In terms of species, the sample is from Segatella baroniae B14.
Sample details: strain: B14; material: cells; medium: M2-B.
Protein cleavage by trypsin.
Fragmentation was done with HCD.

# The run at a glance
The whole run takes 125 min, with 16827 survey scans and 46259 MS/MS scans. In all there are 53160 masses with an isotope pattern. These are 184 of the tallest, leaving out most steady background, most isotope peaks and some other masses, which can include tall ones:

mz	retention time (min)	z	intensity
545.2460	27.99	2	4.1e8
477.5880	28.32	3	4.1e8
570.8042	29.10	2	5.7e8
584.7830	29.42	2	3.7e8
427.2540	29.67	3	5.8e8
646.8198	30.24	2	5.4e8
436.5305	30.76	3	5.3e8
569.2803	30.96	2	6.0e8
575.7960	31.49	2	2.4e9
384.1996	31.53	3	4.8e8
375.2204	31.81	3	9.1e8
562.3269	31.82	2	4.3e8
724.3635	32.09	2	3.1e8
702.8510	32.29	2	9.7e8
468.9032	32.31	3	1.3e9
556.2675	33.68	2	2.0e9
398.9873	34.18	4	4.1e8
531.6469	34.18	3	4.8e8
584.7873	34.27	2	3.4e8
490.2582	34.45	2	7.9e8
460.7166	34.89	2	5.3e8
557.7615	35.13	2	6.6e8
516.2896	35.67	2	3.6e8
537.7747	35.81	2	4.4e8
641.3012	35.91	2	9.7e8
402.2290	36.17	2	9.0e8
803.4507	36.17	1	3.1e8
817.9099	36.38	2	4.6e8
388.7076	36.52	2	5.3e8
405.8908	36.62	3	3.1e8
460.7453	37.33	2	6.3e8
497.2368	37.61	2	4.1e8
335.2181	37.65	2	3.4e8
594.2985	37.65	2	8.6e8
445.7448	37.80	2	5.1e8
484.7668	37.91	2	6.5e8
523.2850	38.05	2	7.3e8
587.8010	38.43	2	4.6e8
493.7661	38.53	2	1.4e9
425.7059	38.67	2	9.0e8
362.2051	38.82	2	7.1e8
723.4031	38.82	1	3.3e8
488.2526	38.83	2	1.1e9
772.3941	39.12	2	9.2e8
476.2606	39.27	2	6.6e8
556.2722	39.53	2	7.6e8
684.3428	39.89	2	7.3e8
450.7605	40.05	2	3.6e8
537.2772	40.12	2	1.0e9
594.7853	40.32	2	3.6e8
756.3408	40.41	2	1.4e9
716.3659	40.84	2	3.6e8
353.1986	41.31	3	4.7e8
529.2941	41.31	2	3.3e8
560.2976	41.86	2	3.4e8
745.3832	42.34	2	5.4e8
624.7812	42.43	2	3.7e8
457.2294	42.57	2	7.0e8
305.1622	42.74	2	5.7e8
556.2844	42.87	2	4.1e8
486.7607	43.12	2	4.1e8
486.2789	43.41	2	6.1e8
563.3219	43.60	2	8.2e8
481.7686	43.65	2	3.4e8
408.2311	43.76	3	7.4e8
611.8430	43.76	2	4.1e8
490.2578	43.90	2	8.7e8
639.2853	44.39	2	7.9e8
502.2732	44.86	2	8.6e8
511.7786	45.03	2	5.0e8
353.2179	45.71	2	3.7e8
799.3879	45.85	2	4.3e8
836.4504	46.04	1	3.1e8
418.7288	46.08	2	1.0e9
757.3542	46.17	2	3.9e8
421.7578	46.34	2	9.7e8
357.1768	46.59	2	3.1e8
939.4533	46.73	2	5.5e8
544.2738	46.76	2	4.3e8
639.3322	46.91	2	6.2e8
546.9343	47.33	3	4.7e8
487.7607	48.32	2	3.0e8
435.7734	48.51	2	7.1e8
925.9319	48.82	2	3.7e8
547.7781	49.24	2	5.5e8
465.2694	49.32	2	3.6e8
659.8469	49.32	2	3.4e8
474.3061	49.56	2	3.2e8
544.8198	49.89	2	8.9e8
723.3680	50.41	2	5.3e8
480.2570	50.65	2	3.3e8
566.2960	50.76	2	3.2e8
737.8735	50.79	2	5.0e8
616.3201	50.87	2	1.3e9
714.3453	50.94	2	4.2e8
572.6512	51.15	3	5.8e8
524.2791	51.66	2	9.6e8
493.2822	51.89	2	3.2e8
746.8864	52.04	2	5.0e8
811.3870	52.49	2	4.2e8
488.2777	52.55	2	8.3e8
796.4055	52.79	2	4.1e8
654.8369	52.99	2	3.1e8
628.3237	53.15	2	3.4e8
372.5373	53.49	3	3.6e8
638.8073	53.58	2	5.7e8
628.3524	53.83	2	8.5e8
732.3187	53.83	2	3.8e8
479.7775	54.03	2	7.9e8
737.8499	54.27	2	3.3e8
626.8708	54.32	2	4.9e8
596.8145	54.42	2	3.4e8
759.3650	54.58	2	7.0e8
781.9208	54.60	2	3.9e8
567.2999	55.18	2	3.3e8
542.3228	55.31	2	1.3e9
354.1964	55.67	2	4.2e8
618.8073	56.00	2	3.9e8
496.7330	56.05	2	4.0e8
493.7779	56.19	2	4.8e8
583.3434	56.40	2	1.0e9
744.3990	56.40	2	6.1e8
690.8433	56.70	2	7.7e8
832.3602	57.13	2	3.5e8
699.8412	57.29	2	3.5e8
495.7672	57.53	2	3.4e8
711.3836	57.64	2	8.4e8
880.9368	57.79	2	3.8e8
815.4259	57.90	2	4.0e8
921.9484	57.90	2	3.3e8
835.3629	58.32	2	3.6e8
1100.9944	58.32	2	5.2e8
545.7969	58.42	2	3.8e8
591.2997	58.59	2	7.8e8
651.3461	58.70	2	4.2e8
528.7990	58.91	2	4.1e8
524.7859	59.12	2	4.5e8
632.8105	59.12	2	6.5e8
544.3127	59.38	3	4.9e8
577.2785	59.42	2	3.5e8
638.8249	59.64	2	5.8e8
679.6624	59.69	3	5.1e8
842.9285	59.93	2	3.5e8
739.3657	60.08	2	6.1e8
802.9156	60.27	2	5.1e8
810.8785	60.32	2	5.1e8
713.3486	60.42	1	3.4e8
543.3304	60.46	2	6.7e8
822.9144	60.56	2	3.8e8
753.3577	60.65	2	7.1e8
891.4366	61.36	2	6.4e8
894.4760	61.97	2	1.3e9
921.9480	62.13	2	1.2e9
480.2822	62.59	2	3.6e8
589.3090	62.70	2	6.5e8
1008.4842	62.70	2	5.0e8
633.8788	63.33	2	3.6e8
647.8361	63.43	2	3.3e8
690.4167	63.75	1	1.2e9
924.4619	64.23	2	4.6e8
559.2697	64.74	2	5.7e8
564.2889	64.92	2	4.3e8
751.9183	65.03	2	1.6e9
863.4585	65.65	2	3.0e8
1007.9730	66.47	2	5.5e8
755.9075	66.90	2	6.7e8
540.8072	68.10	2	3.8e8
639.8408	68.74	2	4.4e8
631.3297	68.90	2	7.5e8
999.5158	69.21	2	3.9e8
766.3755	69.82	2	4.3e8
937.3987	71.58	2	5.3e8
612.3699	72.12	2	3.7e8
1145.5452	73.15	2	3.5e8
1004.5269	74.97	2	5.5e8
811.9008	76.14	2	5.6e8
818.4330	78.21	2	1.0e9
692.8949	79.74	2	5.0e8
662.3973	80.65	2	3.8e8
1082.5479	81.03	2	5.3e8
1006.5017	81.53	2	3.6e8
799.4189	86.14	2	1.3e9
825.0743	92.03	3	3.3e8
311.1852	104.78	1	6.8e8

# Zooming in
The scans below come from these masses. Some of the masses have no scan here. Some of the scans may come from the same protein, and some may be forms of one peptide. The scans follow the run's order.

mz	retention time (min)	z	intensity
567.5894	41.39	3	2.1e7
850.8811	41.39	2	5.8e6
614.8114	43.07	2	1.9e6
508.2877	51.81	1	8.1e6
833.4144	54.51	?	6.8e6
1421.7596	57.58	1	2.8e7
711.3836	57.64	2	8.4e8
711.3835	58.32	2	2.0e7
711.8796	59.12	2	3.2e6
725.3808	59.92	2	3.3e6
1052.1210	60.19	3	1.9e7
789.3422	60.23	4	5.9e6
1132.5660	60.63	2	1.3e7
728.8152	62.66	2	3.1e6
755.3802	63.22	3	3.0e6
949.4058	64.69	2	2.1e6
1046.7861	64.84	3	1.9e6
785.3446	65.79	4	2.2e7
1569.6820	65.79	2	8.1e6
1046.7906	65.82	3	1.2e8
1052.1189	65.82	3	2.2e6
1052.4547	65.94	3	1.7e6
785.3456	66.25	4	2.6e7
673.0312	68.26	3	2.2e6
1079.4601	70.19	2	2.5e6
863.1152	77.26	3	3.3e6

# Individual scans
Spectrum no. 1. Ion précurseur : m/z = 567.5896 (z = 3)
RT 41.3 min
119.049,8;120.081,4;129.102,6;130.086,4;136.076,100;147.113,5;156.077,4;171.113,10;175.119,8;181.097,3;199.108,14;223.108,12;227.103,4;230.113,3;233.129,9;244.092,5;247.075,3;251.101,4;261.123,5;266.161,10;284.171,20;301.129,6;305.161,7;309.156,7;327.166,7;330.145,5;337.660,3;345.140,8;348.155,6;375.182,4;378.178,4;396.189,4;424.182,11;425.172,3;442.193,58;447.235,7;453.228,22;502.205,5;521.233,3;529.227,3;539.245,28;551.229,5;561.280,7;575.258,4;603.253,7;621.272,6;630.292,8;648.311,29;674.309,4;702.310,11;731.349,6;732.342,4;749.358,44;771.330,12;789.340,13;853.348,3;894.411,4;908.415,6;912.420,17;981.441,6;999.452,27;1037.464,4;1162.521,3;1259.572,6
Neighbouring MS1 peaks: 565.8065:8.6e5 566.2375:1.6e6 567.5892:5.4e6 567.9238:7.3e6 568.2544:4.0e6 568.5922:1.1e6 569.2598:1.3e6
Proposed sequence: PTQDPYSYTSNYHK
Match probability: 99%
Fragment ions:
129.10: y1-H2O+
130.09: y1-NH3+
136.08: Imm-Y
147.11: y1+
171.11: a2+
181.10: b2-H2O+
199.11: b2+
223.11: int. YS-CO
230.11: int. TQ
233.13: int. PY-CO
244.09: int. QD
251.10: int. YS
261.12: int. PY
266.16: y2-H2O+
284.17: y2+
301.13: int. YH
309.16: b3-H2O+
327.17: b3+
330.15: int. PYS-H2O
345.14: int. TQD
348.16: int. PYS
375.18: y6++
424.18: b4-H2O+
442.19: b4+
447.24: y3+
502.21: int. SNYH
521.23: b5-H2O+
539.25: b5+
561.28: y4+
630.29: y10++
648.31: y5+
702.31: b6+
731.35: y6-H2O+
749.36: y6+
771.33: b7-H2O+
789.34: b7+
894.41: y7-H2O+
912.42: y7+
981.44: y8-H2O+
999.45: y8+
1162.52: y9+
1259.57: y10+

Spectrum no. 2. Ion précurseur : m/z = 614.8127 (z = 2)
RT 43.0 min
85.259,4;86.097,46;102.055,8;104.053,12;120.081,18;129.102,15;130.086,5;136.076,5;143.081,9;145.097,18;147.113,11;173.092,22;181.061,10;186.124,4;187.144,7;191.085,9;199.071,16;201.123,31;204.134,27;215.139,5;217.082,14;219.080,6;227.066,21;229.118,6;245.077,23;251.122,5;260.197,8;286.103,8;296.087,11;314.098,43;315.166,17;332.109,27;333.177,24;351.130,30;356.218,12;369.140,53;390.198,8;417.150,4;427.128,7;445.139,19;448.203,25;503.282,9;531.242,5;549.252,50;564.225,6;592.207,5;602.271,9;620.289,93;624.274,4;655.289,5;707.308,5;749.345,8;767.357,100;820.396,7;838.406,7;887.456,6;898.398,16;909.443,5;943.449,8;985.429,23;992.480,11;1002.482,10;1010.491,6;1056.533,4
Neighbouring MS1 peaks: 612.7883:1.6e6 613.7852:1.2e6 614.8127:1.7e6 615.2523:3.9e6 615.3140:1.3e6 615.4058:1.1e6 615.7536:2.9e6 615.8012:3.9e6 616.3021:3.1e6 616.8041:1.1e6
Proposed sequence: TAISQDHGVTIS
Match probability: 80%
Fragment ions:
86.10: Imm-L/I
145.10: a2+
173.09: b2+
201.12: y2-H2O+
838.41: y8-H2O+
909.44: b9+
943.45: y9+
992.48: b10-H2O+
1010.49: b10+
1056.53: y10+

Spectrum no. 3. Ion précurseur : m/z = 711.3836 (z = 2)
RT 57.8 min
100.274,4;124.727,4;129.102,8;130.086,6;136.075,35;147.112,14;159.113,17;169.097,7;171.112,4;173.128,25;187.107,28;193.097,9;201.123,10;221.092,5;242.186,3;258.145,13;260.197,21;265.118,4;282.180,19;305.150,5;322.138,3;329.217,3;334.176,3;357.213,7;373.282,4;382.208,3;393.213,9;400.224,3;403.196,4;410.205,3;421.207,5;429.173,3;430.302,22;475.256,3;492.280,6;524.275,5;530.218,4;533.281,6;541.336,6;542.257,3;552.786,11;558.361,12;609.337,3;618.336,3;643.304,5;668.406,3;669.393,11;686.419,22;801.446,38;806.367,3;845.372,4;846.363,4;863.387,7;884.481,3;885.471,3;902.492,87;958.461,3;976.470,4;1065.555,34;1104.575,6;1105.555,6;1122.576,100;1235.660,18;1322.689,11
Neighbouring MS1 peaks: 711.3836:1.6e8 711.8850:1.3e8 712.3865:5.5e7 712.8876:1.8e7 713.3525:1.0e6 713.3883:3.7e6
Proposed sequence: VSLGYTDQQGILK
Match probability: 99%
Fragment ions:
129.10: y1-H2O+
130.09: y1-NH3+
136.08: Imm-Y
147.11: y1+
159.11: a2+
169.10: b2-H2O+
171.11: int. LG
173.13: int. SL-CO
187.11: b2+
193.10: int. GY-CO
201.12: int. SL
221.09: int. GY
242.19: y2-H2O+
258.15: int. SLG
260.20: y2+
265.12: int. YT
282.18: b3-H2O+
322.14: int. GYT
329.22: a4+
334.18: int. LGY
357.21: b4+
373.28: y3+
421.21: int. SLGY
429.17: int. DQQG
430.30: y4+
524.28: y9-H2O++
533.28: y9++
541.34: y5-NH3+
552.79: y10-H2O++
558.36: y5+
618.34: y11++
669.39: y6-NH3+
686.42: y6+
801.45: y7+
884.48: y8-H2O+
885.47: y8-NH3+
902.49: y8+
1065.56: y9+
1104.58: y10-H2O+
1105.56: y10-NH3+
1122.58: y10+
1235.66: y11+
1322.69: y12+

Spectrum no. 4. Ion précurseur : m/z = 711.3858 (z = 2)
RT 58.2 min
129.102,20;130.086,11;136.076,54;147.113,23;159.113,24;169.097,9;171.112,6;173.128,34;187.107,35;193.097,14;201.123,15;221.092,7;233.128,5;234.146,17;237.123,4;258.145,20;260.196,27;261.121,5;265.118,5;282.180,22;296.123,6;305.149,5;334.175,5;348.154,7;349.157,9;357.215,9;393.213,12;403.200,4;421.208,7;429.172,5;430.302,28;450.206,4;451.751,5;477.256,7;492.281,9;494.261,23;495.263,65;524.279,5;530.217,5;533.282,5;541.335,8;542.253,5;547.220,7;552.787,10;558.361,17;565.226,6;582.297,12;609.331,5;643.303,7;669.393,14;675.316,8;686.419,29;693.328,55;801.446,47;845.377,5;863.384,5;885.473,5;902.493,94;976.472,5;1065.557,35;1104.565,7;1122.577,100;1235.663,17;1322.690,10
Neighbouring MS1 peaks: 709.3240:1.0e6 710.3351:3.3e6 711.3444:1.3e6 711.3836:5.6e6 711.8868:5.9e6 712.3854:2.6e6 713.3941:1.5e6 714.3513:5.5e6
The same precursor as scan 3 and at about the same time. The peaks in common include that scan's y6+, y7+, y8+, y9+, y9++, y10+, y11+ and y12+.
Proposed sequence: VSLGYTDQQGILK
Match probability: 99%
Fragment ions:
129.10: y1-H2O+
130.09: y1-NH3+
136.08: Imm-Y
147.11: y1+
159.11: a2+
169.10: b2-H2O+
171.11: int. LG
173.13: int. SL-CO
187.11: b2+
193.10: int. GY-CO
201.12: int. SL
221.09: int. GY
237.12: int. YT-CO
258.15: int. SLG
260.20: y2+
265.12: int. YT
282.18: b3-H2O+
334.18: int. LGY
357.22: b4+
421.21: int. SLGY
429.17: int. DQQG
430.30: y4+
451.75: y8++
524.28: y9-H2O++
533.28: y9++
541.34: y5-NH3+
552.79: y10-H2O++
558.36: y5+
609.33: y11-H2O++
669.39: y6-NH3+
686.42: y6+
801.45: y7+
885.47: y8-NH3+
902.49: y8+
1065.56: y9+
1104.57: y10-H2O+
1122.58: y10+
1235.66: y11+
1322.69: y12+

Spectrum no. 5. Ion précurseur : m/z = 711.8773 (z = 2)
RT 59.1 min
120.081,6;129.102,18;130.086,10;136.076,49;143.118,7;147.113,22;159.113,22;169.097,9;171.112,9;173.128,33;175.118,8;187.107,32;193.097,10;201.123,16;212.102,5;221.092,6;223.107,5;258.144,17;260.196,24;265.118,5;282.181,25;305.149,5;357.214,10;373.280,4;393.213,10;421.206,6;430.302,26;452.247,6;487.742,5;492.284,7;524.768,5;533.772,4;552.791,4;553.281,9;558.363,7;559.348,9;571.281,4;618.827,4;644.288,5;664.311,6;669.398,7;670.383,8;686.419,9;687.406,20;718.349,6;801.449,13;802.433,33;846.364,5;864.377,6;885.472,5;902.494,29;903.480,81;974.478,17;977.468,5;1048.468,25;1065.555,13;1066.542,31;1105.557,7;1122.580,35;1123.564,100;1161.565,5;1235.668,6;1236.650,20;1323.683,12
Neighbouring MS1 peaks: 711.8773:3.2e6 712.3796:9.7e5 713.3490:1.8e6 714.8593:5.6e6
Relative to scan 4, the neutral mass is about 0.98 Da heavier. Recurring here: scan 4's b2+, b4+, y1+, y2+ and y4+. Moved by the same mass, divided by the ion's charge: scan 4's y5+ to 559.35, y6+ to 687.41, y7+ to 802.43, y8+ to 903.48, y8++ to 452.25.
Proposed sequence: VSLGYTDQQ[Deamidated]GILK
Match probability: 65%
Runners-up: VSLGYTDQ[Deamidated]QGILK (30%)
Positional isomers that this scan does not fully resolve.
Fragment ions for the first candidate:
129.10: y1-H2O+
130.09: y1-NH3+
136.08: Imm-Y
143.12: int. LG-CO
147.11: y1+
159.11: a2+
169.10: b2-H2O+
171.11: int. LG
173.13: int. SL-CO
187.11: b2+
193.10: int. GY-CO
201.12: int. SL
221.09: int. GY
258.14: int. SLG
260.20: y2+
265.12: int. YT
282.18: b3-H2O+
357.21: b4+
373.28: y3+
421.21: int. SLGY
430.30: y4+
452.25: y8++
524.77: y9-H2O++
533.77: y9++
553.28: y10-H2O++
559.35: y5+
618.83: y11++
670.38: y6-NH3+
687.41: y6+
718.35: b7-H2O+
802.43: y7+
885.47: y8-H2O+
903.48: y8+
1066.54: y9+
1105.56: y10-H2O+
1123.56: y10+
1236.65: y11+
1323.68: y12+

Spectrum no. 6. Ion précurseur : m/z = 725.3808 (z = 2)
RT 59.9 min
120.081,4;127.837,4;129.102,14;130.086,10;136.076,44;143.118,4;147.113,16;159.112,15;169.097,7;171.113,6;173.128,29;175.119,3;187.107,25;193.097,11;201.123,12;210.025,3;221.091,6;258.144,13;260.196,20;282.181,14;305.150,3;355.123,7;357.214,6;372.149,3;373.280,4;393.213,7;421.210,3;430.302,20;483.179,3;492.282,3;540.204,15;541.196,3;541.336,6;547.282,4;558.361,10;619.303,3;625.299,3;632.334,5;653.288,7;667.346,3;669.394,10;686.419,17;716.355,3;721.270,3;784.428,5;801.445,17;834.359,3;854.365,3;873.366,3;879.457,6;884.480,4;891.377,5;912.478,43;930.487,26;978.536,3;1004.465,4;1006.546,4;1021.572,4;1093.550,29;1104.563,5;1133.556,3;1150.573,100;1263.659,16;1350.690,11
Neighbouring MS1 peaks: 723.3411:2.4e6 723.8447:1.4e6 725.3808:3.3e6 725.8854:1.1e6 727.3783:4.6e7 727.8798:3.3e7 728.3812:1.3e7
Against scan 4, this peptide measures about 27.99 Da heavier. Shared peaks include scan 4's b2+, b4+, y1+, y2+, y4+, y5+, y6+ and y7+. Moved by the same mass, divided by the ion's charge: scan 4's y8+ to 930.49, y9+ to 1093.55, y9++ to 547.28, y10+ to 1150.57, y11+ to 1263.66.
Proposed sequence: VSLGYT[Formyl]DQQGILK
Match probability: 90%
Fragment ions:
129.10: y1-H2O+
130.09: y1-NH3+
136.08: Imm-Y
143.12: int. LG-CO
147.11: y1+
159.11: a2+
169.10: b2-H2O+
171.11: int. LG
173.13: int. SL-CO
187.11: b2+
193.10: int. GY-CO
201.12: int. SL
221.09: int. GY
258.14: int. SLG
260.20: y2+
282.18: b3-H2O+
357.21: b4+
372.15: int. DQQ
373.28: y3+
421.21: int. SLGY
430.30: y4+
541.34: y5-NH3+
547.28: y9++
558.36: y5+
632.33: y11++
669.39: y6-NH3+
686.42: y6+
801.45: y7+
912.48: y8-H2O+
930.49: y8+
1093.55: y9+
1133.56: y10-NH3+
1150.57: y10+
1263.66: y11+
1350.69: y12+

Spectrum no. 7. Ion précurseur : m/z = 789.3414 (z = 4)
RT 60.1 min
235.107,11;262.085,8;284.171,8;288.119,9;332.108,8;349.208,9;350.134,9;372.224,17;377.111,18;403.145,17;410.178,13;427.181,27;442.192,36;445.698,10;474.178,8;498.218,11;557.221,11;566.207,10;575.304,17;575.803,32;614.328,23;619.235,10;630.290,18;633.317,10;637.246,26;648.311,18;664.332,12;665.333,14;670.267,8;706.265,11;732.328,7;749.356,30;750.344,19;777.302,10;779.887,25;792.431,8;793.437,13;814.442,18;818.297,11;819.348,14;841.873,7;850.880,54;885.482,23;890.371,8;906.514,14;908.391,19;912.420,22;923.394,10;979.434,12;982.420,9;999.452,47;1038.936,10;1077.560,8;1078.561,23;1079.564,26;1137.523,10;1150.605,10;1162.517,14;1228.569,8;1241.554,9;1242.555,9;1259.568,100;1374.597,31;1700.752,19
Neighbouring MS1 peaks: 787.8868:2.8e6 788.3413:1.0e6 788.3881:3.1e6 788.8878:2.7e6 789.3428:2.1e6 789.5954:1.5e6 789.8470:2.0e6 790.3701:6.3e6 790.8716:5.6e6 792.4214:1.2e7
Relative to scan 1, this peptide measures about 1453.59 Da heavier. Recurring here: that scan's y2+, y5+, y6+, y7+, y8+, y9+, y10+ and y10++.
Proposed sequence: YADTDAISAAVNM[Oxidation]DPTQDPYSYTSNYHK
Match probability: 99%
Fragment ions:
235.11: b2+
262.09: int. NM[Oxidation]
284.17: y2+
288.12: int. ADT
332.11: int. DTD
350.13: b3+
377.11: int. NM[Oxidation]D
403.15: int. ADTD
442.19: int. DPTQ
566.21: b5+
619.24: b6-H2O+
630.29: y10++
637.25: b6+
648.31: y5+
749.36: y6+
819.35: b8-H2O+
841.87: y14-H2O++
850.88: y14++
908.39: b9+
912.42: y7+
979.43: b10+
982.42: y8-NH3+
999.45: y8+
1038.94: y17++
1162.52: y9+
1241.55: y10-H2O+
1242.56: y10-H2O+ isotope
1259.57: y10+
1374.60: y11+
1700.75: y14+

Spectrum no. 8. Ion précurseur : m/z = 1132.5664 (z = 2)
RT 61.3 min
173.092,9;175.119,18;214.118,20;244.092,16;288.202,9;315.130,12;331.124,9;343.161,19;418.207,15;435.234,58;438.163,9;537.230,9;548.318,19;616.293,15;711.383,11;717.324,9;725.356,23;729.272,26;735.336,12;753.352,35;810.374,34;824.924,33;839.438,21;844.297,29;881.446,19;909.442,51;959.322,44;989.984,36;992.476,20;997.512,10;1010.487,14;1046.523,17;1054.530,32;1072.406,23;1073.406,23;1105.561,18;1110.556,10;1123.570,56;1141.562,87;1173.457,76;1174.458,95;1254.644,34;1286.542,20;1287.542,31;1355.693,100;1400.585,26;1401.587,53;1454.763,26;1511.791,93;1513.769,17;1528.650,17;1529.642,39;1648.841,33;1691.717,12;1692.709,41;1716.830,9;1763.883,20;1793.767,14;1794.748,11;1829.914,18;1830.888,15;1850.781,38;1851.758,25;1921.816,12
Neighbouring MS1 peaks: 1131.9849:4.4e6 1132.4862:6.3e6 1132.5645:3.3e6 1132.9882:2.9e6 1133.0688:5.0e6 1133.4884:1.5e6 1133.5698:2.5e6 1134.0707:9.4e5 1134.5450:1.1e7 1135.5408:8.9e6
Proposed sequence: TAISQDHGVTISGSAGAYLPYR
Match probability: 99%
Fragment ions:
173.09: b2+
175.12: y1+
244.09: int. QD
331.12: int. SQD
418.21: y3-NH3+
435.23: y3+
548.32: y4+
616.29: b6+
711.38: y5+
725.36: a7+
735.34: b7-H2O+
753.35: b7+
810.37: b8+
824.92: y16++
839.44: y7+
881.45: a9+
909.44: b9+
989.98: y19++
992.48: b10-H2O+
997.51: y9+
1010.49: b10+
1046.52: y20++
1054.53: y10+
1105.56: b11-H2O+
1123.57: b11+
1141.56: y11+
1254.64: y12+
1355.69: y13+
1454.76: y14+
1511.79: y15+
1648.84: y16+
1716.83: b18+
1763.88: y17+
1829.91: b19+

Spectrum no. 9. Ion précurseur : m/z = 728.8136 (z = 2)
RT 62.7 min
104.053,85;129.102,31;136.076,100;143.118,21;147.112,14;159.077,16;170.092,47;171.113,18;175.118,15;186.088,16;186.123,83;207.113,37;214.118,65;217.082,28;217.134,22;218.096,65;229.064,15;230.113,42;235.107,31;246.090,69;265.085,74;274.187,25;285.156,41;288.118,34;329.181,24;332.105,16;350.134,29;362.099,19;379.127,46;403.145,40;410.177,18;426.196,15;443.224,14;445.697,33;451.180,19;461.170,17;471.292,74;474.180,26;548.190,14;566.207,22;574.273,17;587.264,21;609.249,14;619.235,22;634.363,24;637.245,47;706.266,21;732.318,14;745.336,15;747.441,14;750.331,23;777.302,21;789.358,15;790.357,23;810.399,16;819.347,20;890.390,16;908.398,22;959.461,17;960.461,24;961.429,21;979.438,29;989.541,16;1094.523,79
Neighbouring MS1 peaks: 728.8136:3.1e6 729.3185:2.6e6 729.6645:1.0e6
Relative to scan 7, this peptide measures about 1697.72 Da lighter. Recurring here: scan 7's b2+, b3+, b5+, b6+, b9+ and b10+.
Proposed sequence: YADTDAISAAVNMD
Match probability: 99%
Fragment ions:
104.05: Imm-M
136.08: Imm-Y
207.11: a2+
230.11: int. SAA
235.11: b2+
265.09: y2+
285.16: int. AVN
288.12: int. ADT
329.18: int. SAAV
332.11: int. DTD
350.13: b3+
362.10: y3-NH3+
379.13: y3+
403.15: int. ADTD
451.18: b4+
461.17: y4-NH3+
566.21: b5+
609.25: a6+
619.24: b6-H2O+
637.25: b6+
732.32: b7-H2O+
750.33: b7+
819.35: b8-H2O+
890.39: b9-H2O+
908.40: b9+
961.43: b10-H2O+
979.44: b10+

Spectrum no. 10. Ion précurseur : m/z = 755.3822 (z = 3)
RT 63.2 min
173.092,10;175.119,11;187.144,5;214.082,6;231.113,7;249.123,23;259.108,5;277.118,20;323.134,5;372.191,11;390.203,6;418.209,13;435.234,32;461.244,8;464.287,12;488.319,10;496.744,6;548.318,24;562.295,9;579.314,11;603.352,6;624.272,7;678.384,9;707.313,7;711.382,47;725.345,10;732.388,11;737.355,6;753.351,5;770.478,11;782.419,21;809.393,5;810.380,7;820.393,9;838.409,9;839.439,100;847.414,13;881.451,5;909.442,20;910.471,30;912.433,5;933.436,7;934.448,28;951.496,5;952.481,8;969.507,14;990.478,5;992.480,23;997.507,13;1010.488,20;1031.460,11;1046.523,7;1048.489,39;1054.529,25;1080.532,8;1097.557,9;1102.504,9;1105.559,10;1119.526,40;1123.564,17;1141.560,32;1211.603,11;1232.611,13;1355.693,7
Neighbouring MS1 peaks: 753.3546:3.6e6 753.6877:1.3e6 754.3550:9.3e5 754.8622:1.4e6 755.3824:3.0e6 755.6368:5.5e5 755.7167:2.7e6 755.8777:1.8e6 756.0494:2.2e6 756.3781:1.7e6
Same neutral mass as scan 8, in a different charge state, but 2 min later. Shared peaks include that scan's y4+, y5+, y7+, y9+, y10+, y11+, y13+ and y20++.
Proposed sequence: TAISQDHGVTISGSAGAYLPYR
Match probability: 99%
Fragment ions:
173.09: b2+
175.12: y1+
418.21: y3-NH3+
435.23: y3+
496.74: b10-H2O++
548.32: y4+
562.30: b11++
711.38: y5+
753.35: b7+
782.42: y6+
810.38: b8+
839.44: y7+
881.45: a9+
909.44: b9+
910.47: y8+
992.48: b10-H2O+
997.51: y9+
1010.49: b10+
1046.52: y20++
1054.53: y10+
1105.56: b11-H2O+
1123.56: b11+
1141.56: y11+
1355.69: y13+
Likely also present: EFLANSDEDSLLR [z=2] - b2+ 277.12, b3+ 390.20, y4+ 488.32, y6+ 732.39, y7+ 847.41, y8+ 934.45, y9+ 1048.49, y10+ 1119.53, y11+ 1232.61

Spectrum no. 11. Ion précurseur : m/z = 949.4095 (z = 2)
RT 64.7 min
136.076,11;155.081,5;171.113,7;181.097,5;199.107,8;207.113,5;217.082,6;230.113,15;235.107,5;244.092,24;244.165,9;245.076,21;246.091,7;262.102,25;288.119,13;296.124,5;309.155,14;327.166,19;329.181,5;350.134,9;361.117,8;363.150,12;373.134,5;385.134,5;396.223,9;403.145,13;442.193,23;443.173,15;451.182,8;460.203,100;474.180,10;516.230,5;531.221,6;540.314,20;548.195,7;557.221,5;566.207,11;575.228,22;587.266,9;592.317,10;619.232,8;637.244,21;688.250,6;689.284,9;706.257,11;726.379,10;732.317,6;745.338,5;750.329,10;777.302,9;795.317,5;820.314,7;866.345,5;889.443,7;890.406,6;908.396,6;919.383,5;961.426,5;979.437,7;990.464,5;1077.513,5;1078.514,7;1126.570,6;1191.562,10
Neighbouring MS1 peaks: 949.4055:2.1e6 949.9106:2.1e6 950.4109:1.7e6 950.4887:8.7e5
Relative to scan 9, this peptide measures about 441.19 Da heavier. Shared peaks include that scan's b2+, b3+, b4+, b5+, b6+, b7+, b9+ and b10+. Moved by the same mass: scan 9's y3+ to 820.31 (y7+ here).
Proposed sequence: YADTDAISAAVNMDPTQD
Match probability: 99%
Fragment ions:
136.08: Imm-Y
171.11: int. AV
181.10: int. PT-H2O
199.11: int. PT
207.11: a2+
217.08: int. DT
230.11: int. TQ
235.11: b2+
244.09: y2-H2O+
245.08: y2-NH3+
246.09: int. NM
262.10: y2+
288.12: int. ADT
309.16: int. PTQ-H2O
327.17: int. PTQ
329.18: int. SAAV
350.13: b3+
361.12: int. NMD
363.15: y3+
403.15: int. ADTD
442.19: y4-H2O+
443.17: y4-NH3+
451.18: b4+
460.20: y4+
548.20: b5-H2O+
557.22: y5-H2O+
566.21: b5+
575.23: y5+
619.23: b6-H2O+
637.24: b6+
732.32: b7-H2O+
750.33: b7+
820.31: y7+
908.40: b9+
919.38: y8+
961.43: b10-H2O+
979.44: b10+

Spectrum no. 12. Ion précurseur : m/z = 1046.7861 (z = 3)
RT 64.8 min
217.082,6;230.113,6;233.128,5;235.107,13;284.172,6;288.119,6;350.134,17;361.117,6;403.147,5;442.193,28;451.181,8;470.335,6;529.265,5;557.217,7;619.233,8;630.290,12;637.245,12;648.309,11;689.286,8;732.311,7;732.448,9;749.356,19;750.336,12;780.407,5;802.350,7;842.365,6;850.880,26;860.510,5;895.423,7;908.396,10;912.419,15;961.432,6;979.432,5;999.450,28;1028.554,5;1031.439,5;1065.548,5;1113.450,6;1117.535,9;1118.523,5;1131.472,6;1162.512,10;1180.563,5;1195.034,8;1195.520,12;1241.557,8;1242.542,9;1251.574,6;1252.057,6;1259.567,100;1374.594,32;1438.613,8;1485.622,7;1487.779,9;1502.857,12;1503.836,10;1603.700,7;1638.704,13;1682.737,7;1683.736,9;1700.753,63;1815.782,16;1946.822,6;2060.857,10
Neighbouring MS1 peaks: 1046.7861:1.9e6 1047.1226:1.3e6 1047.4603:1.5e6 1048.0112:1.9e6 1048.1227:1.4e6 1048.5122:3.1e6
Compared with scan 7, this peptide measures about 16.00 Da lighter. Shared peaks include that scan's y7+, y8+, y9+, y10+, y10++, y11+, y14+ and y14++.
Proposed sequence: YADTDAISAAVNMDPTQDPYSYTSNYHK
Match probability: 90%
Fragment ions:
217.08: int. DT
230.11: int. TQ
235.11: b2+
284.17: y2+
288.12: int. ADT
350.13: b3+
361.12: int. NMD
403.15: int. ADTD
442.19: int. DPTQ
451.18: b4+
619.23: b6-H2O+
630.29: y10++
637.25: b6+
648.31: y5+
732.31: b7-H2O+
749.36: y6+
750.34: b7+
802.35: y13++
842.37: y14-NH3++
850.88: y14++
908.40: b9+
912.42: y7+
961.43: b10-H2O+
979.43: b10+
999.45: y8+
1162.51: y9+
1241.56: y10-H2O+
1242.54: y10-NH3+
1251.57: y22++
1259.57: y10+
1374.59: y11+
1438.61: b14+
1485.62: y12-NH3+
1603.70: y13+
1682.74: y14-H2O+
1683.74: y14-NH3+
1700.75: y14+
1815.78: y15+
1946.82: y16+
2060.86: y17+

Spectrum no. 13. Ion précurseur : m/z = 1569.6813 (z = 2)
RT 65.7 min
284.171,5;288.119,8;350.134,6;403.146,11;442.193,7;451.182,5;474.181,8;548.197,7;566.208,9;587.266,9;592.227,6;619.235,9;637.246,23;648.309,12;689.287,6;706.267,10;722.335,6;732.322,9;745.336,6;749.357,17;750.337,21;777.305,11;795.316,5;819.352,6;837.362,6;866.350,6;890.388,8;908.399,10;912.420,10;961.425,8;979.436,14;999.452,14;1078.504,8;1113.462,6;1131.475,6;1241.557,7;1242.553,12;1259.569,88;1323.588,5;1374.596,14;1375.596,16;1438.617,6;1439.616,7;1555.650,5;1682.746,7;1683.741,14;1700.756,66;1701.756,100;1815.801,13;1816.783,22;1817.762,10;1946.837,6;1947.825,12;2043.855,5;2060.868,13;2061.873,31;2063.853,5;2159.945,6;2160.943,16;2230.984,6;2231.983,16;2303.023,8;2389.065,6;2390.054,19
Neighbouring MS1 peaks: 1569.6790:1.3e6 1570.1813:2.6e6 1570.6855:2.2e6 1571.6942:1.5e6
The same neutral mass as scan 12, at another charge. Recurring here: that scan's y6+, y7+, y8+, y10+, y11+, y14+, y16+ and y17+.
Proposed sequence: YADTDAISAAVNMDPTQDPYSYTSNYHK
Match probability: 99%
Fragment ions:
284.17: y2+
288.12: int. ADT
350.13: b3+
403.15: int. ADTD
442.19: int. DPTQ
451.18: b4+
548.20: b5-H2O+
566.21: b5+
619.24: b6-H2O+
637.25: b6+
648.31: y5+
722.34: a7+
732.32: b7-H2O+
749.36: y6+
750.34: b7+
819.35: b8-H2O+
837.36: b8+
890.39: b9-H2O+
908.40: b9+
912.42: y7+
961.43: b10-H2O+
979.44: b10+
999.45: y8+
1078.50: b11+
1241.56: y10-H2O+
1242.55: y10-NH3+
1259.57: y10+
1323.59: b13+
1374.60: y11+
1375.60: y11+ isotope
1438.62: b14+
1439.62: b14+ isotope
1682.75: y14-H2O+
1683.74: y14-NH3+
1700.76: y14+
1701.76: y14+ isotope
1946.84: y16+
1947.83: y16+ isotope
2043.86: y17-NH3+
2060.87: y17+
2061.87: y17+ isotope
2159.95: y18+
2230.98: y19+

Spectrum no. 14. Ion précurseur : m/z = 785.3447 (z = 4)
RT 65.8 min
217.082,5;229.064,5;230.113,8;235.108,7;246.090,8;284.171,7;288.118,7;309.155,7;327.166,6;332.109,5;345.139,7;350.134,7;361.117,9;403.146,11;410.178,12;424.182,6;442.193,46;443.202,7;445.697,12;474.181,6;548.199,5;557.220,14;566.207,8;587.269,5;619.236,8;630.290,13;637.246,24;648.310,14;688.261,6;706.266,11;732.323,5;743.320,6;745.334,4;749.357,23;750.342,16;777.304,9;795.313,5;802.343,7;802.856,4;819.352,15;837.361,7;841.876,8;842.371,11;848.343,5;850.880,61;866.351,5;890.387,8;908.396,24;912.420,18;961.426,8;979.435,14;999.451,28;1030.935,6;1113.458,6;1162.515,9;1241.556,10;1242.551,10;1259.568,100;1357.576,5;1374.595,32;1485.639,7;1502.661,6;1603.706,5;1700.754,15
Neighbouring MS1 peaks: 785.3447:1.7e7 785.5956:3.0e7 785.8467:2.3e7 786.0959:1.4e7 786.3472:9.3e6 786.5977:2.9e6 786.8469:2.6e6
The same neutral mass as scan 13, in a different charge state and at about the same time. Recurring here: scan 13's y2+, y5+, y6+, y7+, y8+, y10+, y11+ and y14+.
Proposed sequence: YADTDAISAAVNMDPTQDPYSYTSNYHK
Match probability: 99%
Fragment ions:
217.08: int. DT
230.11: int. TQ
235.11: b2+
246.09: int. NM
284.17: y2+
288.12: int. ADT
309.16: int. PTQ-H2O
327.17: int. PTQ
332.11: int. DTD
345.14: int. TQD
350.13: b3+
361.12: int. NMD
403.15: int. ADTD
442.19: int. DPTQ
548.20: b5-H2O+
566.21: b5+
619.24: b6-H2O+
630.29: y10++
637.25: b6+
648.31: y5+
732.32: b7-H2O+
743.32: y12-NH3++
749.36: y6+
819.35: b8-H2O+
837.36: b8+
841.88: y14-H2O++
842.37: y14-NH3++
850.88: y14++
890.39: b9-H2O+
908.40: b9+
912.42: y7+
961.43: b10-H2O+
979.44: b10+
999.45: y8+
1030.94: y17++
1162.52: y9+
1241.56: y10-H2O+
1242.55: y10-NH3+
1259.57: y10+
1357.58: y11-NH3+
1374.60: y11+
1485.64: y12-NH3+
1502.66: y12+
1603.71: y13+
1700.75: y14+

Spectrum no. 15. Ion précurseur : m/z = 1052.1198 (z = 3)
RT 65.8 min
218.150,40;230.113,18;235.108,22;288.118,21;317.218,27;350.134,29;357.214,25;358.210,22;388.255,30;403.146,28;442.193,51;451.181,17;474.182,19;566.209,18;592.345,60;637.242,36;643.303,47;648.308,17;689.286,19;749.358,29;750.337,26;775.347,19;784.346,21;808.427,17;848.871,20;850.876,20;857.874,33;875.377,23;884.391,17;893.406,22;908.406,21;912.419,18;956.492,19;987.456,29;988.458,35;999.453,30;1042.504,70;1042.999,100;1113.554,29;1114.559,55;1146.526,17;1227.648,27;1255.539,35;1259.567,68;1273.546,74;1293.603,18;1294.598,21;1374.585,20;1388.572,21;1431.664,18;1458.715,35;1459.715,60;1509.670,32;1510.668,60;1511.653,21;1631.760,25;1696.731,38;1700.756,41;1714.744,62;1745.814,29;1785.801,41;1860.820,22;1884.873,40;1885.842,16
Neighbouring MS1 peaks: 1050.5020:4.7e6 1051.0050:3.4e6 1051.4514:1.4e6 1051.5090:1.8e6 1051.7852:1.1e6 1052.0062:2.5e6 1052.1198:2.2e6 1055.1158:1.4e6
The same neutral mass as scan 7, in a different charge state, but 6 min later. Shared peaks include that scan's y5+, y6+, y7+, y8+, y10+, y11+, y14+ and y14++.
Proposed sequence: YADTDAISAAVNM[Oxidation]DPTQDPYSYTSNYHK
Match probability: 99%
Fragment ions:
230.11: int. SAA
235.11: b2+
288.12: int. ADT
350.13: b3+
403.15: int. ADTD
442.19: int. DPTQ
451.18: b4+
566.21: b5+
637.24: b6+
648.31: y5+
749.36: y6+
750.34: b7+
850.88: y14++
908.41: b9+
912.42: y7+
999.45: y8+
1259.57: y10+
1374.59: y11+
1700.76: y14+

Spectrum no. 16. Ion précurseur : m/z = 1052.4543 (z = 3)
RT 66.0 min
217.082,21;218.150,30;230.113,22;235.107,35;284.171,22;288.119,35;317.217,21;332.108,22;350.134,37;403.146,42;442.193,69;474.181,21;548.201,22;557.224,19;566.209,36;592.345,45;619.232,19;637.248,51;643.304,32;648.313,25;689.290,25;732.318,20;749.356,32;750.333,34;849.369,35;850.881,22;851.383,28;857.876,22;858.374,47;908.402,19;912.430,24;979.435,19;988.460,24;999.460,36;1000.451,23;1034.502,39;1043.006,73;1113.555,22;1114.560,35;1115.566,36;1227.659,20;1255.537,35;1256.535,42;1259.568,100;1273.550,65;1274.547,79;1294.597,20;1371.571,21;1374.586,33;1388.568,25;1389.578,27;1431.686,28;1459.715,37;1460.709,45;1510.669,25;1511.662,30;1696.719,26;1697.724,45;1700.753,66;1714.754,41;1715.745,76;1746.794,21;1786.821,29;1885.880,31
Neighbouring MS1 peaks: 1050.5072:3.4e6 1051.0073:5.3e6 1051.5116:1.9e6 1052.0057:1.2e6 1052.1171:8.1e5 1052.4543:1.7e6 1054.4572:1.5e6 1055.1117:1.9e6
Proposed sequence: YADTDAISAAVNM[Oxidation]DPTQDPYSYTSNYHK picked at isotope +1
Match probability: 70%
Runners-up: YADTDAISAAVN[Deamidated]M[Oxidation]DPTQDPYSYTSNYHK (25%)
The 1 Da shift has two readings: isotope or deamidation.
Fragment ions for the first candidate:
230.11: int. SAA
235.11: b2+
284.17: y2+
288.12: int. ADT
332.11: int. DTD
350.13: b3+
403.15: int. ADTD
442.19: int. DPTQ
548.20: b5-H2O+
566.21: b5+
619.23: b6-H2O+
637.25: b6+
648.31: y5+
732.32: b7-H2O+
749.36: y6+
750.33: b7+
850.88: y14++
851.38: y14++ isotope
908.40: b9+
979.44: b10+
999.46: y8+
1259.57: y10+
1374.59: y11+
1700.75: y14+

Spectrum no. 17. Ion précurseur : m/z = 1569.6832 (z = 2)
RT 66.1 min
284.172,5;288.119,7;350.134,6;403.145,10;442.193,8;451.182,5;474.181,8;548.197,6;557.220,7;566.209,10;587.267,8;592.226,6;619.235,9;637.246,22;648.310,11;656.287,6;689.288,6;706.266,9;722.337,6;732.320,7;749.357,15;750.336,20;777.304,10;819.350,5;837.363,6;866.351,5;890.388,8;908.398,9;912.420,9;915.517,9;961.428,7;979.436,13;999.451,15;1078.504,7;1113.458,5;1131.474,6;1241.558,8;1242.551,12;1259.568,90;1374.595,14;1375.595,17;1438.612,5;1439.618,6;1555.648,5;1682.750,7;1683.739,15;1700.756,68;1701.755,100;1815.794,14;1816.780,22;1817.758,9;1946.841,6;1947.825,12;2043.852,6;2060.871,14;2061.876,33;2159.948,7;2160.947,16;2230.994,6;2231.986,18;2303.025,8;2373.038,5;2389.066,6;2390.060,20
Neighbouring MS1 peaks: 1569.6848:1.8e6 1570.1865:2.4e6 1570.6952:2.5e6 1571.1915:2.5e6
Same neutral mass as scan 14, in a different charge state and at about the same time. Recurring here: scan 14's y2+, y5+, y6+, y7+, y8+, y10+, y11+ and y14+.
Proposed sequence: YADTDAISAAVNMDPTQDPYSYTSNYHK
Match probability: 99%
Fragment ions:
284.17: y2+
288.12: int. ADT
350.13: b3+
403.15: int. ADTD
442.19: int. DPTQ
451.18: b4+
548.20: b5-H2O+
566.21: b5+
619.24: b6-H2O+
637.25: b6+
648.31: y5+
722.34: a7+
732.32: b7-H2O+
749.36: y6+
750.34: b7+
819.35: b8-H2O+
837.36: b8+
890.39: b9-H2O+
908.40: b9+
912.42: y7+
961.43: b10-H2O+
979.44: b10+
999.45: y8+
1078.50: b11+
1241.56: y10-H2O+
1242.55: y10-NH3+
1259.57: y10+
1374.60: y11+
1375.60: y11+ isotope
1438.61: b14+
1439.62: b14+ isotope
1682.75: y14-H2O+
1683.74: y14-NH3+
1700.76: y14+
1701.76: y14+ isotope
1815.79: y15+
2043.85: y17-NH3+
2060.87: y17+
2061.88: y17+ isotope
2159.95: y18+
2160.95: y18+ isotope

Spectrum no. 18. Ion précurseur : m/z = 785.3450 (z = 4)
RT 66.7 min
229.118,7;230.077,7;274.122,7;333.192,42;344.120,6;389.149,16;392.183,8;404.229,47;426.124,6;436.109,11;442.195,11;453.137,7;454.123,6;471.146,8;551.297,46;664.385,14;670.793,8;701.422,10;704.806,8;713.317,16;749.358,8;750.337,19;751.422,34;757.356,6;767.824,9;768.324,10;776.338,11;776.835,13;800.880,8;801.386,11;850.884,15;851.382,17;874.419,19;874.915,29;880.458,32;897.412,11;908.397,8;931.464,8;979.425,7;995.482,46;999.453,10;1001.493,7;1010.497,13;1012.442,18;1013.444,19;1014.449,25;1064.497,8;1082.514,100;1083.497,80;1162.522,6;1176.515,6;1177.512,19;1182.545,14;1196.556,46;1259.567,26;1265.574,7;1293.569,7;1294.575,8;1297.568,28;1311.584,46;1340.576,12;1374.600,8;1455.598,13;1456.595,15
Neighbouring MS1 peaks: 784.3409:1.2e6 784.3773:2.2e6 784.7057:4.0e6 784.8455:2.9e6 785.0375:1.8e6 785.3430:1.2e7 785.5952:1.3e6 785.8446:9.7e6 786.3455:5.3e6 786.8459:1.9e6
Same neutral mass as scan 17, at another charge. The peaks in common include that scan's b7+, b9+, b10+, y6+, y8+, y10+ and y11+.
Proposed sequence: YADTDAISAAVNMDPTQDPYSYTSNYHK
Match probability: 90%
Fragment ions:
749.36: y6+
750.34: b7+
850.88: y14++
851.38: y14++ isotope
908.40: b9+
979.43: b10+
999.45: y8+
1162.52: y9+
1259.57: y10+
1374.60: y11+
Likely also present: LC[Carbamidomethyl]DVADFSDWTNK [z=2] - b2+ 274.12, b3+ 389.15, y7+ 897.41, y8+ 1012.44, y10+ 1182.55, y11+ 1297.57

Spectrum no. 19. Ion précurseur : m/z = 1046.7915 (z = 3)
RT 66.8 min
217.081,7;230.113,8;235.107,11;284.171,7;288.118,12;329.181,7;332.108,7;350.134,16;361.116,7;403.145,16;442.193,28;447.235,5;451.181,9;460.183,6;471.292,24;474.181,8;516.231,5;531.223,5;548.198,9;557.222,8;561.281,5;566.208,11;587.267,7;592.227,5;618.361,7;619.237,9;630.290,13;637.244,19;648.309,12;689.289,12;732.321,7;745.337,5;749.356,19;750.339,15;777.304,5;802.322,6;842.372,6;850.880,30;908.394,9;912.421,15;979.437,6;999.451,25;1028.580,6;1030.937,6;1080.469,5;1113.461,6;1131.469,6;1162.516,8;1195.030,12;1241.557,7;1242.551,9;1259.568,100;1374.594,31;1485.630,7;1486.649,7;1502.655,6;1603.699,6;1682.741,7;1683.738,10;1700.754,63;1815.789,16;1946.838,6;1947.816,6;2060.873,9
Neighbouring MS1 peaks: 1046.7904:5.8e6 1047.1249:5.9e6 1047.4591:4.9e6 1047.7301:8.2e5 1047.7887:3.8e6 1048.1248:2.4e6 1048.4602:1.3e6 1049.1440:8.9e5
The same neutral mass as scan 17, in a different charge state. Recurring here: scan 17's y6+, y7+, y8+, y10+, y11+, y14+, y15+ and y17+.
Proposed sequence: YADTDAISAAVNMDPTQDPYSYTSNYHK
Match probability: 99%
Fragment ions:
217.08: int. DT
230.11: int. TQ
235.11: b2+
284.17: y2+
288.12: int. ADT
329.18: int. SAAV
332.11: int. DTD
350.13: b3+
361.12: int. NMD
403.15: int. ADTD
442.19: int. DPTQ
447.24: y3+
451.18: b4+
460.18: int. VNMD
548.20: b5-H2O+
561.28: y4+
566.21: b5+
619.24: b6-H2O+
630.29: y10++
637.24: b6+
648.31: y5+
732.32: b7-H2O+
749.36: y6+
842.37: y14-NH3++
850.88: y14++
908.39: b9+
912.42: y7+
979.44: b10+
999.45: y8+
1030.94: y17++
1080.47: y18++
1162.52: y9+
1195.03: y21++
1241.56: y10-H2O+
1242.55: y10-NH3+
1259.57: y10+
1374.59: y11+
1485.63: y12-NH3+
1502.66: y12+
1603.70: y13+
1682.74: y14-H2O+
1683.74: y14-NH3+
1700.75: y14+
1815.79: y15+
2060.87: y17+

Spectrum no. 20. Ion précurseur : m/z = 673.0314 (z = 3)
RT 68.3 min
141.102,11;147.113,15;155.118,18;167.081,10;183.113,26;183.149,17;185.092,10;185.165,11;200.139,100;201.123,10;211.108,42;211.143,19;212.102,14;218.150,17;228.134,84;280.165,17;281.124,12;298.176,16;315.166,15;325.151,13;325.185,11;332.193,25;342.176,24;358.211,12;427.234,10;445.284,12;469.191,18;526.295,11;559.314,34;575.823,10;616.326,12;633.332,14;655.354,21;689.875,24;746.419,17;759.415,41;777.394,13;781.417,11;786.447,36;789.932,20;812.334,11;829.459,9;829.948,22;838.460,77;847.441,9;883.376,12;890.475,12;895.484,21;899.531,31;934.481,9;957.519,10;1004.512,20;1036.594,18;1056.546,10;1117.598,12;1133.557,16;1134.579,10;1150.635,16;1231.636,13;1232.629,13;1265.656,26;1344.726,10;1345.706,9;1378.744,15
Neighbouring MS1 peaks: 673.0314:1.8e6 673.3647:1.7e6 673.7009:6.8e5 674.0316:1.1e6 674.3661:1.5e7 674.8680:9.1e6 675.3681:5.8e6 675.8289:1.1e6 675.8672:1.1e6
Proposed sequence: NLNPSLLDNHLNINLNAK
Match probability: 99%
Fragment ions:
147.11: y1+
167.08: int. PS-H2O
185.09: int. PS
200.14: a2+
201.12: y2-NH3+
211.11: b2-NH3+
212.10: int. NP
218.15: y2+
228.13: b2+
280.17: y5++
298.18: int. PSL
315.17: y3-NH3+
325.15: b3-NH3+
325.19: int. LNP
332.19: y3+
342.18: b3+
445.28: y4+
559.31: y5+
575.82: y10++
616.33: b11++
633.33: y11++
689.88: y12++
746.42: y13++
781.42: y14-NH3++
786.45: y7+
789.93: y14++
829.46: y15-H2O++
829.95: y15-NH3++
838.46: y15++
895.48: y16++
899.53: y8+
1036.59: y9+
1150.64: y10+
1231.64: b11+
1265.66: y11+
1345.71: b12+
1378.74: y12+

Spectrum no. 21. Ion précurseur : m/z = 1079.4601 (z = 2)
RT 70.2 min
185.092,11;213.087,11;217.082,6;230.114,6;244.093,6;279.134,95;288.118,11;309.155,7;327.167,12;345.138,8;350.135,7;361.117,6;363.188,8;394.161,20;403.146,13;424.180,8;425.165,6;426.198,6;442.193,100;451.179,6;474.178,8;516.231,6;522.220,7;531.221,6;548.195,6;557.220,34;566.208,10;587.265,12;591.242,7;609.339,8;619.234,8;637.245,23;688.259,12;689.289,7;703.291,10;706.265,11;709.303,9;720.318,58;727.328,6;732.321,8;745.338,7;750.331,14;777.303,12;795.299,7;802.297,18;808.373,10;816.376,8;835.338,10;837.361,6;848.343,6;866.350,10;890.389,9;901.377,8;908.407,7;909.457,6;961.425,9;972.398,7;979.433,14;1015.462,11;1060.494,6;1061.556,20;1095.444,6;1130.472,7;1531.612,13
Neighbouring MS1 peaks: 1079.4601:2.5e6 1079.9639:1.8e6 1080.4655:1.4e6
Relative to scan 11, this peptide measures about 260.10 Da heavier. Recurring here: that scan's b3+, b4+, b5+, b6+, b7+, b9+ and b10+. Shifted by that mass: that scan's y4+ to 720.32 (y6+ here), y5+ to 835.34 (y7+ here).
Proposed sequence: YADTDAISAAVNMDPTQDPY
Match probability: 99%
Fragment ions:
230.11: int. SAA
279.13: y2+
288.12: int. ADT
309.16: int. PTQ-H2O
327.17: int. PTQ
345.14: int. TQD
350.14: b3+
361.12: int. NMD
394.16: y3+
403.15: int. ADTD
442.19: int. DPTQ
451.18: b4+
522.22: y4+
548.20: b5-H2O+
566.21: b5+
619.23: b6-H2O+
637.25: b6+
703.29: y6-NH3+
720.32: y6+
732.32: b7-H2O+
750.33: b7+
835.34: y7+
837.36: b8+
890.39: b9-H2O+
908.41: b9+
961.43: b10-H2O+
979.43: b10+
1060.49: b11-H2O+

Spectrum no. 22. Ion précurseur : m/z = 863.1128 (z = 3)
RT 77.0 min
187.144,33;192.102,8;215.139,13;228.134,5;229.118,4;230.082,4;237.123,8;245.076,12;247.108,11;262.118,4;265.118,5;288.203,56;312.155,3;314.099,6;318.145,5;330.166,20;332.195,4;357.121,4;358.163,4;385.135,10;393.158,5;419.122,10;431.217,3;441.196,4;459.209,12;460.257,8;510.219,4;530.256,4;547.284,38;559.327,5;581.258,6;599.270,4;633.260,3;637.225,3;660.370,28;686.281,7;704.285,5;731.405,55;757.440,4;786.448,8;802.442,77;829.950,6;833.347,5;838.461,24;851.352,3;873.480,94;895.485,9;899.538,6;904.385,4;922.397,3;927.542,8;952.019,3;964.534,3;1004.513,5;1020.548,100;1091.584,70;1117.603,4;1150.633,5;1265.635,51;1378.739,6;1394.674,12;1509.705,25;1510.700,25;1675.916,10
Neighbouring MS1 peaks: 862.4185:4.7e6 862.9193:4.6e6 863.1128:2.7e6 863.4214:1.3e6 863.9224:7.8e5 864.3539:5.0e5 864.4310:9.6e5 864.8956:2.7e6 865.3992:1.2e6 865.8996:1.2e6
Proposed sequence: YTASFNLNPSLLDNHLNINLNAK picked at isotope +1
Match probability: 80%
Runners-up: YTASFN[Deamidated]LNPSLLDNHLNINLNAK (20%)
The 1 Da shift has two readings: isotope or deamidation.
Fragment ions for the first candidate:
237.12: a2+
247.11: b2-H2O+
265.12: b2+
318.15: b3-H2O+
332.20: y3+
559.33: y5+
786.45: y7+
829.95: y15-NH3++
838.46: y15++
895.49: y16++
899.54: y8+
952.02: y17++
1117.60: y20-NH3++
1150.63: y10+
1265.64: y11+
1378.74: y12+
1675.92: y15+

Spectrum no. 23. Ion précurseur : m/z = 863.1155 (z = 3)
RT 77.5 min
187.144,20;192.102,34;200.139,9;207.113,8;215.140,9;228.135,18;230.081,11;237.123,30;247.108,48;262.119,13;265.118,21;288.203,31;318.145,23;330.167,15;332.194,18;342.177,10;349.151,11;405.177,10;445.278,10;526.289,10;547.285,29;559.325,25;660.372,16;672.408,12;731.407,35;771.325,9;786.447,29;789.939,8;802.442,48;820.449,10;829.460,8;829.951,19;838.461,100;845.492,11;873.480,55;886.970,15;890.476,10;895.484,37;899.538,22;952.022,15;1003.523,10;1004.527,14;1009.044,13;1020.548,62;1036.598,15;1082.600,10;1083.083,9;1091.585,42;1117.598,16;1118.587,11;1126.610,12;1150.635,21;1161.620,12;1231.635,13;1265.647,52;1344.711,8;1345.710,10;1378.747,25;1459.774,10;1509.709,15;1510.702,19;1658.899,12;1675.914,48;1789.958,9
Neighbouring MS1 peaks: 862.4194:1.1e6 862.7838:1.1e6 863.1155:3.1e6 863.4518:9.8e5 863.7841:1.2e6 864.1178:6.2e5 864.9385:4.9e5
Proposed sequence: YTASFNLNPSLLDNHLNINLNAK picked at isotope +1
Match probability: 99%
Fragment ions:
200.14: y2-H2O+
228.14: int. NL
237.12: a2+
247.11: b2-H2O+
262.12: int. FN
265.12: b2+
318.15: b3-H2O+
332.19: y3+
342.18: int. NLN
349.15: int. SFN
405.18: b4-H2O+
445.28: y4+
526.29: int. PSLLD
559.33: y5+
672.41: y6+
786.45: y7+
789.94: y14++
829.46: y15-H2O++
829.95: y15-NH3++
838.46: y15++
886.97: y16-NH3++
895.48: y16++
899.54: y8+
952.02: y17++
1009.04: y18++
1036.60: y9+
1117.60: y20-NH3++
1150.64: y10+
1161.62: y21++
1265.65: y11+
1378.75: y12+
1658.90: y15-NH3+
1675.91: y15+
1789.96: y16+

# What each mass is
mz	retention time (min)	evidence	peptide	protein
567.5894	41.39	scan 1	PTQDPYSYTSNYHK	Outer membrane protein (D8DXY3)
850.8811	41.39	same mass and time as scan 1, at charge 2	PTQDPYSYTSNYHK	Outer membrane protein (D8DXY3)
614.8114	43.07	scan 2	TAISQDHGVTIS (uncertain)	Outer membrane protein (D8DXY3), if the peptide is right
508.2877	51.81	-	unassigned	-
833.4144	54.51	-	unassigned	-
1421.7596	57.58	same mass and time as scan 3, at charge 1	VSLGYTDQQGILK	Outer membrane protein (D8DXY3)
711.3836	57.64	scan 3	VSLGYTDQQGILK	Outer membrane protein (D8DXY3)
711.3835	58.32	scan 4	VSLGYTDQQGILK	Outer membrane protein (D8DXY3)
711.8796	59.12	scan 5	VSLGYTDQQ[Deamidated]GILK (site uncertain)	Outer membrane protein (D8DXY3)
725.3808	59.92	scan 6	VSLGYT[Formyl]DQQGILK	Outer membrane protein (D8DXY3)
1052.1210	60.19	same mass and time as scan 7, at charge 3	YADTDAISAAVNM[Oxidation]DPTQDPYSYTSNYHK	Outer membrane protein (D8DXY3)
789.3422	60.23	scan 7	YADTDAISAAVNM[Oxidation]DPTQDPYSYTSNYHK	Outer membrane protein (D8DXY3)
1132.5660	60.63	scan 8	TAISQDHGVTISGSAGAYLPYR	Outer membrane protein (D8DXY3)
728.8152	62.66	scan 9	YADTDAISAAVNMD	Outer membrane protein (D8DXY3)
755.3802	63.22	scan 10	TAISQDHGVTISGSAGAYLPYR	Outer membrane protein (D8DXY3)
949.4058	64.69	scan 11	YADTDAISAAVNMDPTQD	Outer membrane protein (D8DXY3)
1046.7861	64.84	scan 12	YADTDAISAAVNMDPTQDPYSYTSNYHK	Outer membrane protein (D8DXY3)
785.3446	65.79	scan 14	YADTDAISAAVNMDPTQDPYSYTSNYHK	Outer membrane protein (D8DXY3)
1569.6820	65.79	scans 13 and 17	YADTDAISAAVNMDPTQDPYSYTSNYHK	Outer membrane protein (D8DXY3)
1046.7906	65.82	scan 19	YADTDAISAAVNMDPTQDPYSYTSNYHK	Outer membrane protein (D8DXY3)
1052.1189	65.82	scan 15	YADTDAISAAVNM[Oxidation]DPTQDPYSYTSNYHK	Outer membrane protein (D8DXY3)
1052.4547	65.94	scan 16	YADTDAISAAVNM[Oxidation]DPTQDPYSYTSNYHK picked at isotope +1 (uncertain)	Outer membrane protein (D8DXY3)
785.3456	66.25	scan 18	YADTDAISAAVNMDPTQDPYSYTSNYHK	Outer membrane protein (D8DXY3)
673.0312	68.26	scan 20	NLNPSLLDNHLNINLNAK	Outer membrane protein (D8DXY3)
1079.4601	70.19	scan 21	YADTDAISAAVNMDPTQDPY	Outer membrane protein (D8DXY3)
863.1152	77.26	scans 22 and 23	YTASFNLNPSLLDNHLNINLNAK picked at isotope +1	Outer membrane protein (D8DXY3)

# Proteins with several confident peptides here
- Scans 1, 3, 4, 5, 6, 7, 8, 9, 10, 11, 12, 13, 14, 15, 16, 17, 18, 19, 20, 21, 22 and 23: 9 peptides of Outer membrane protein (PBR_0332, D8DXY3, Segatella baroniae). These scans cover residues 302-336, 343-365 and 373-400 of its 1030 residues. Scan 2 may belong here too.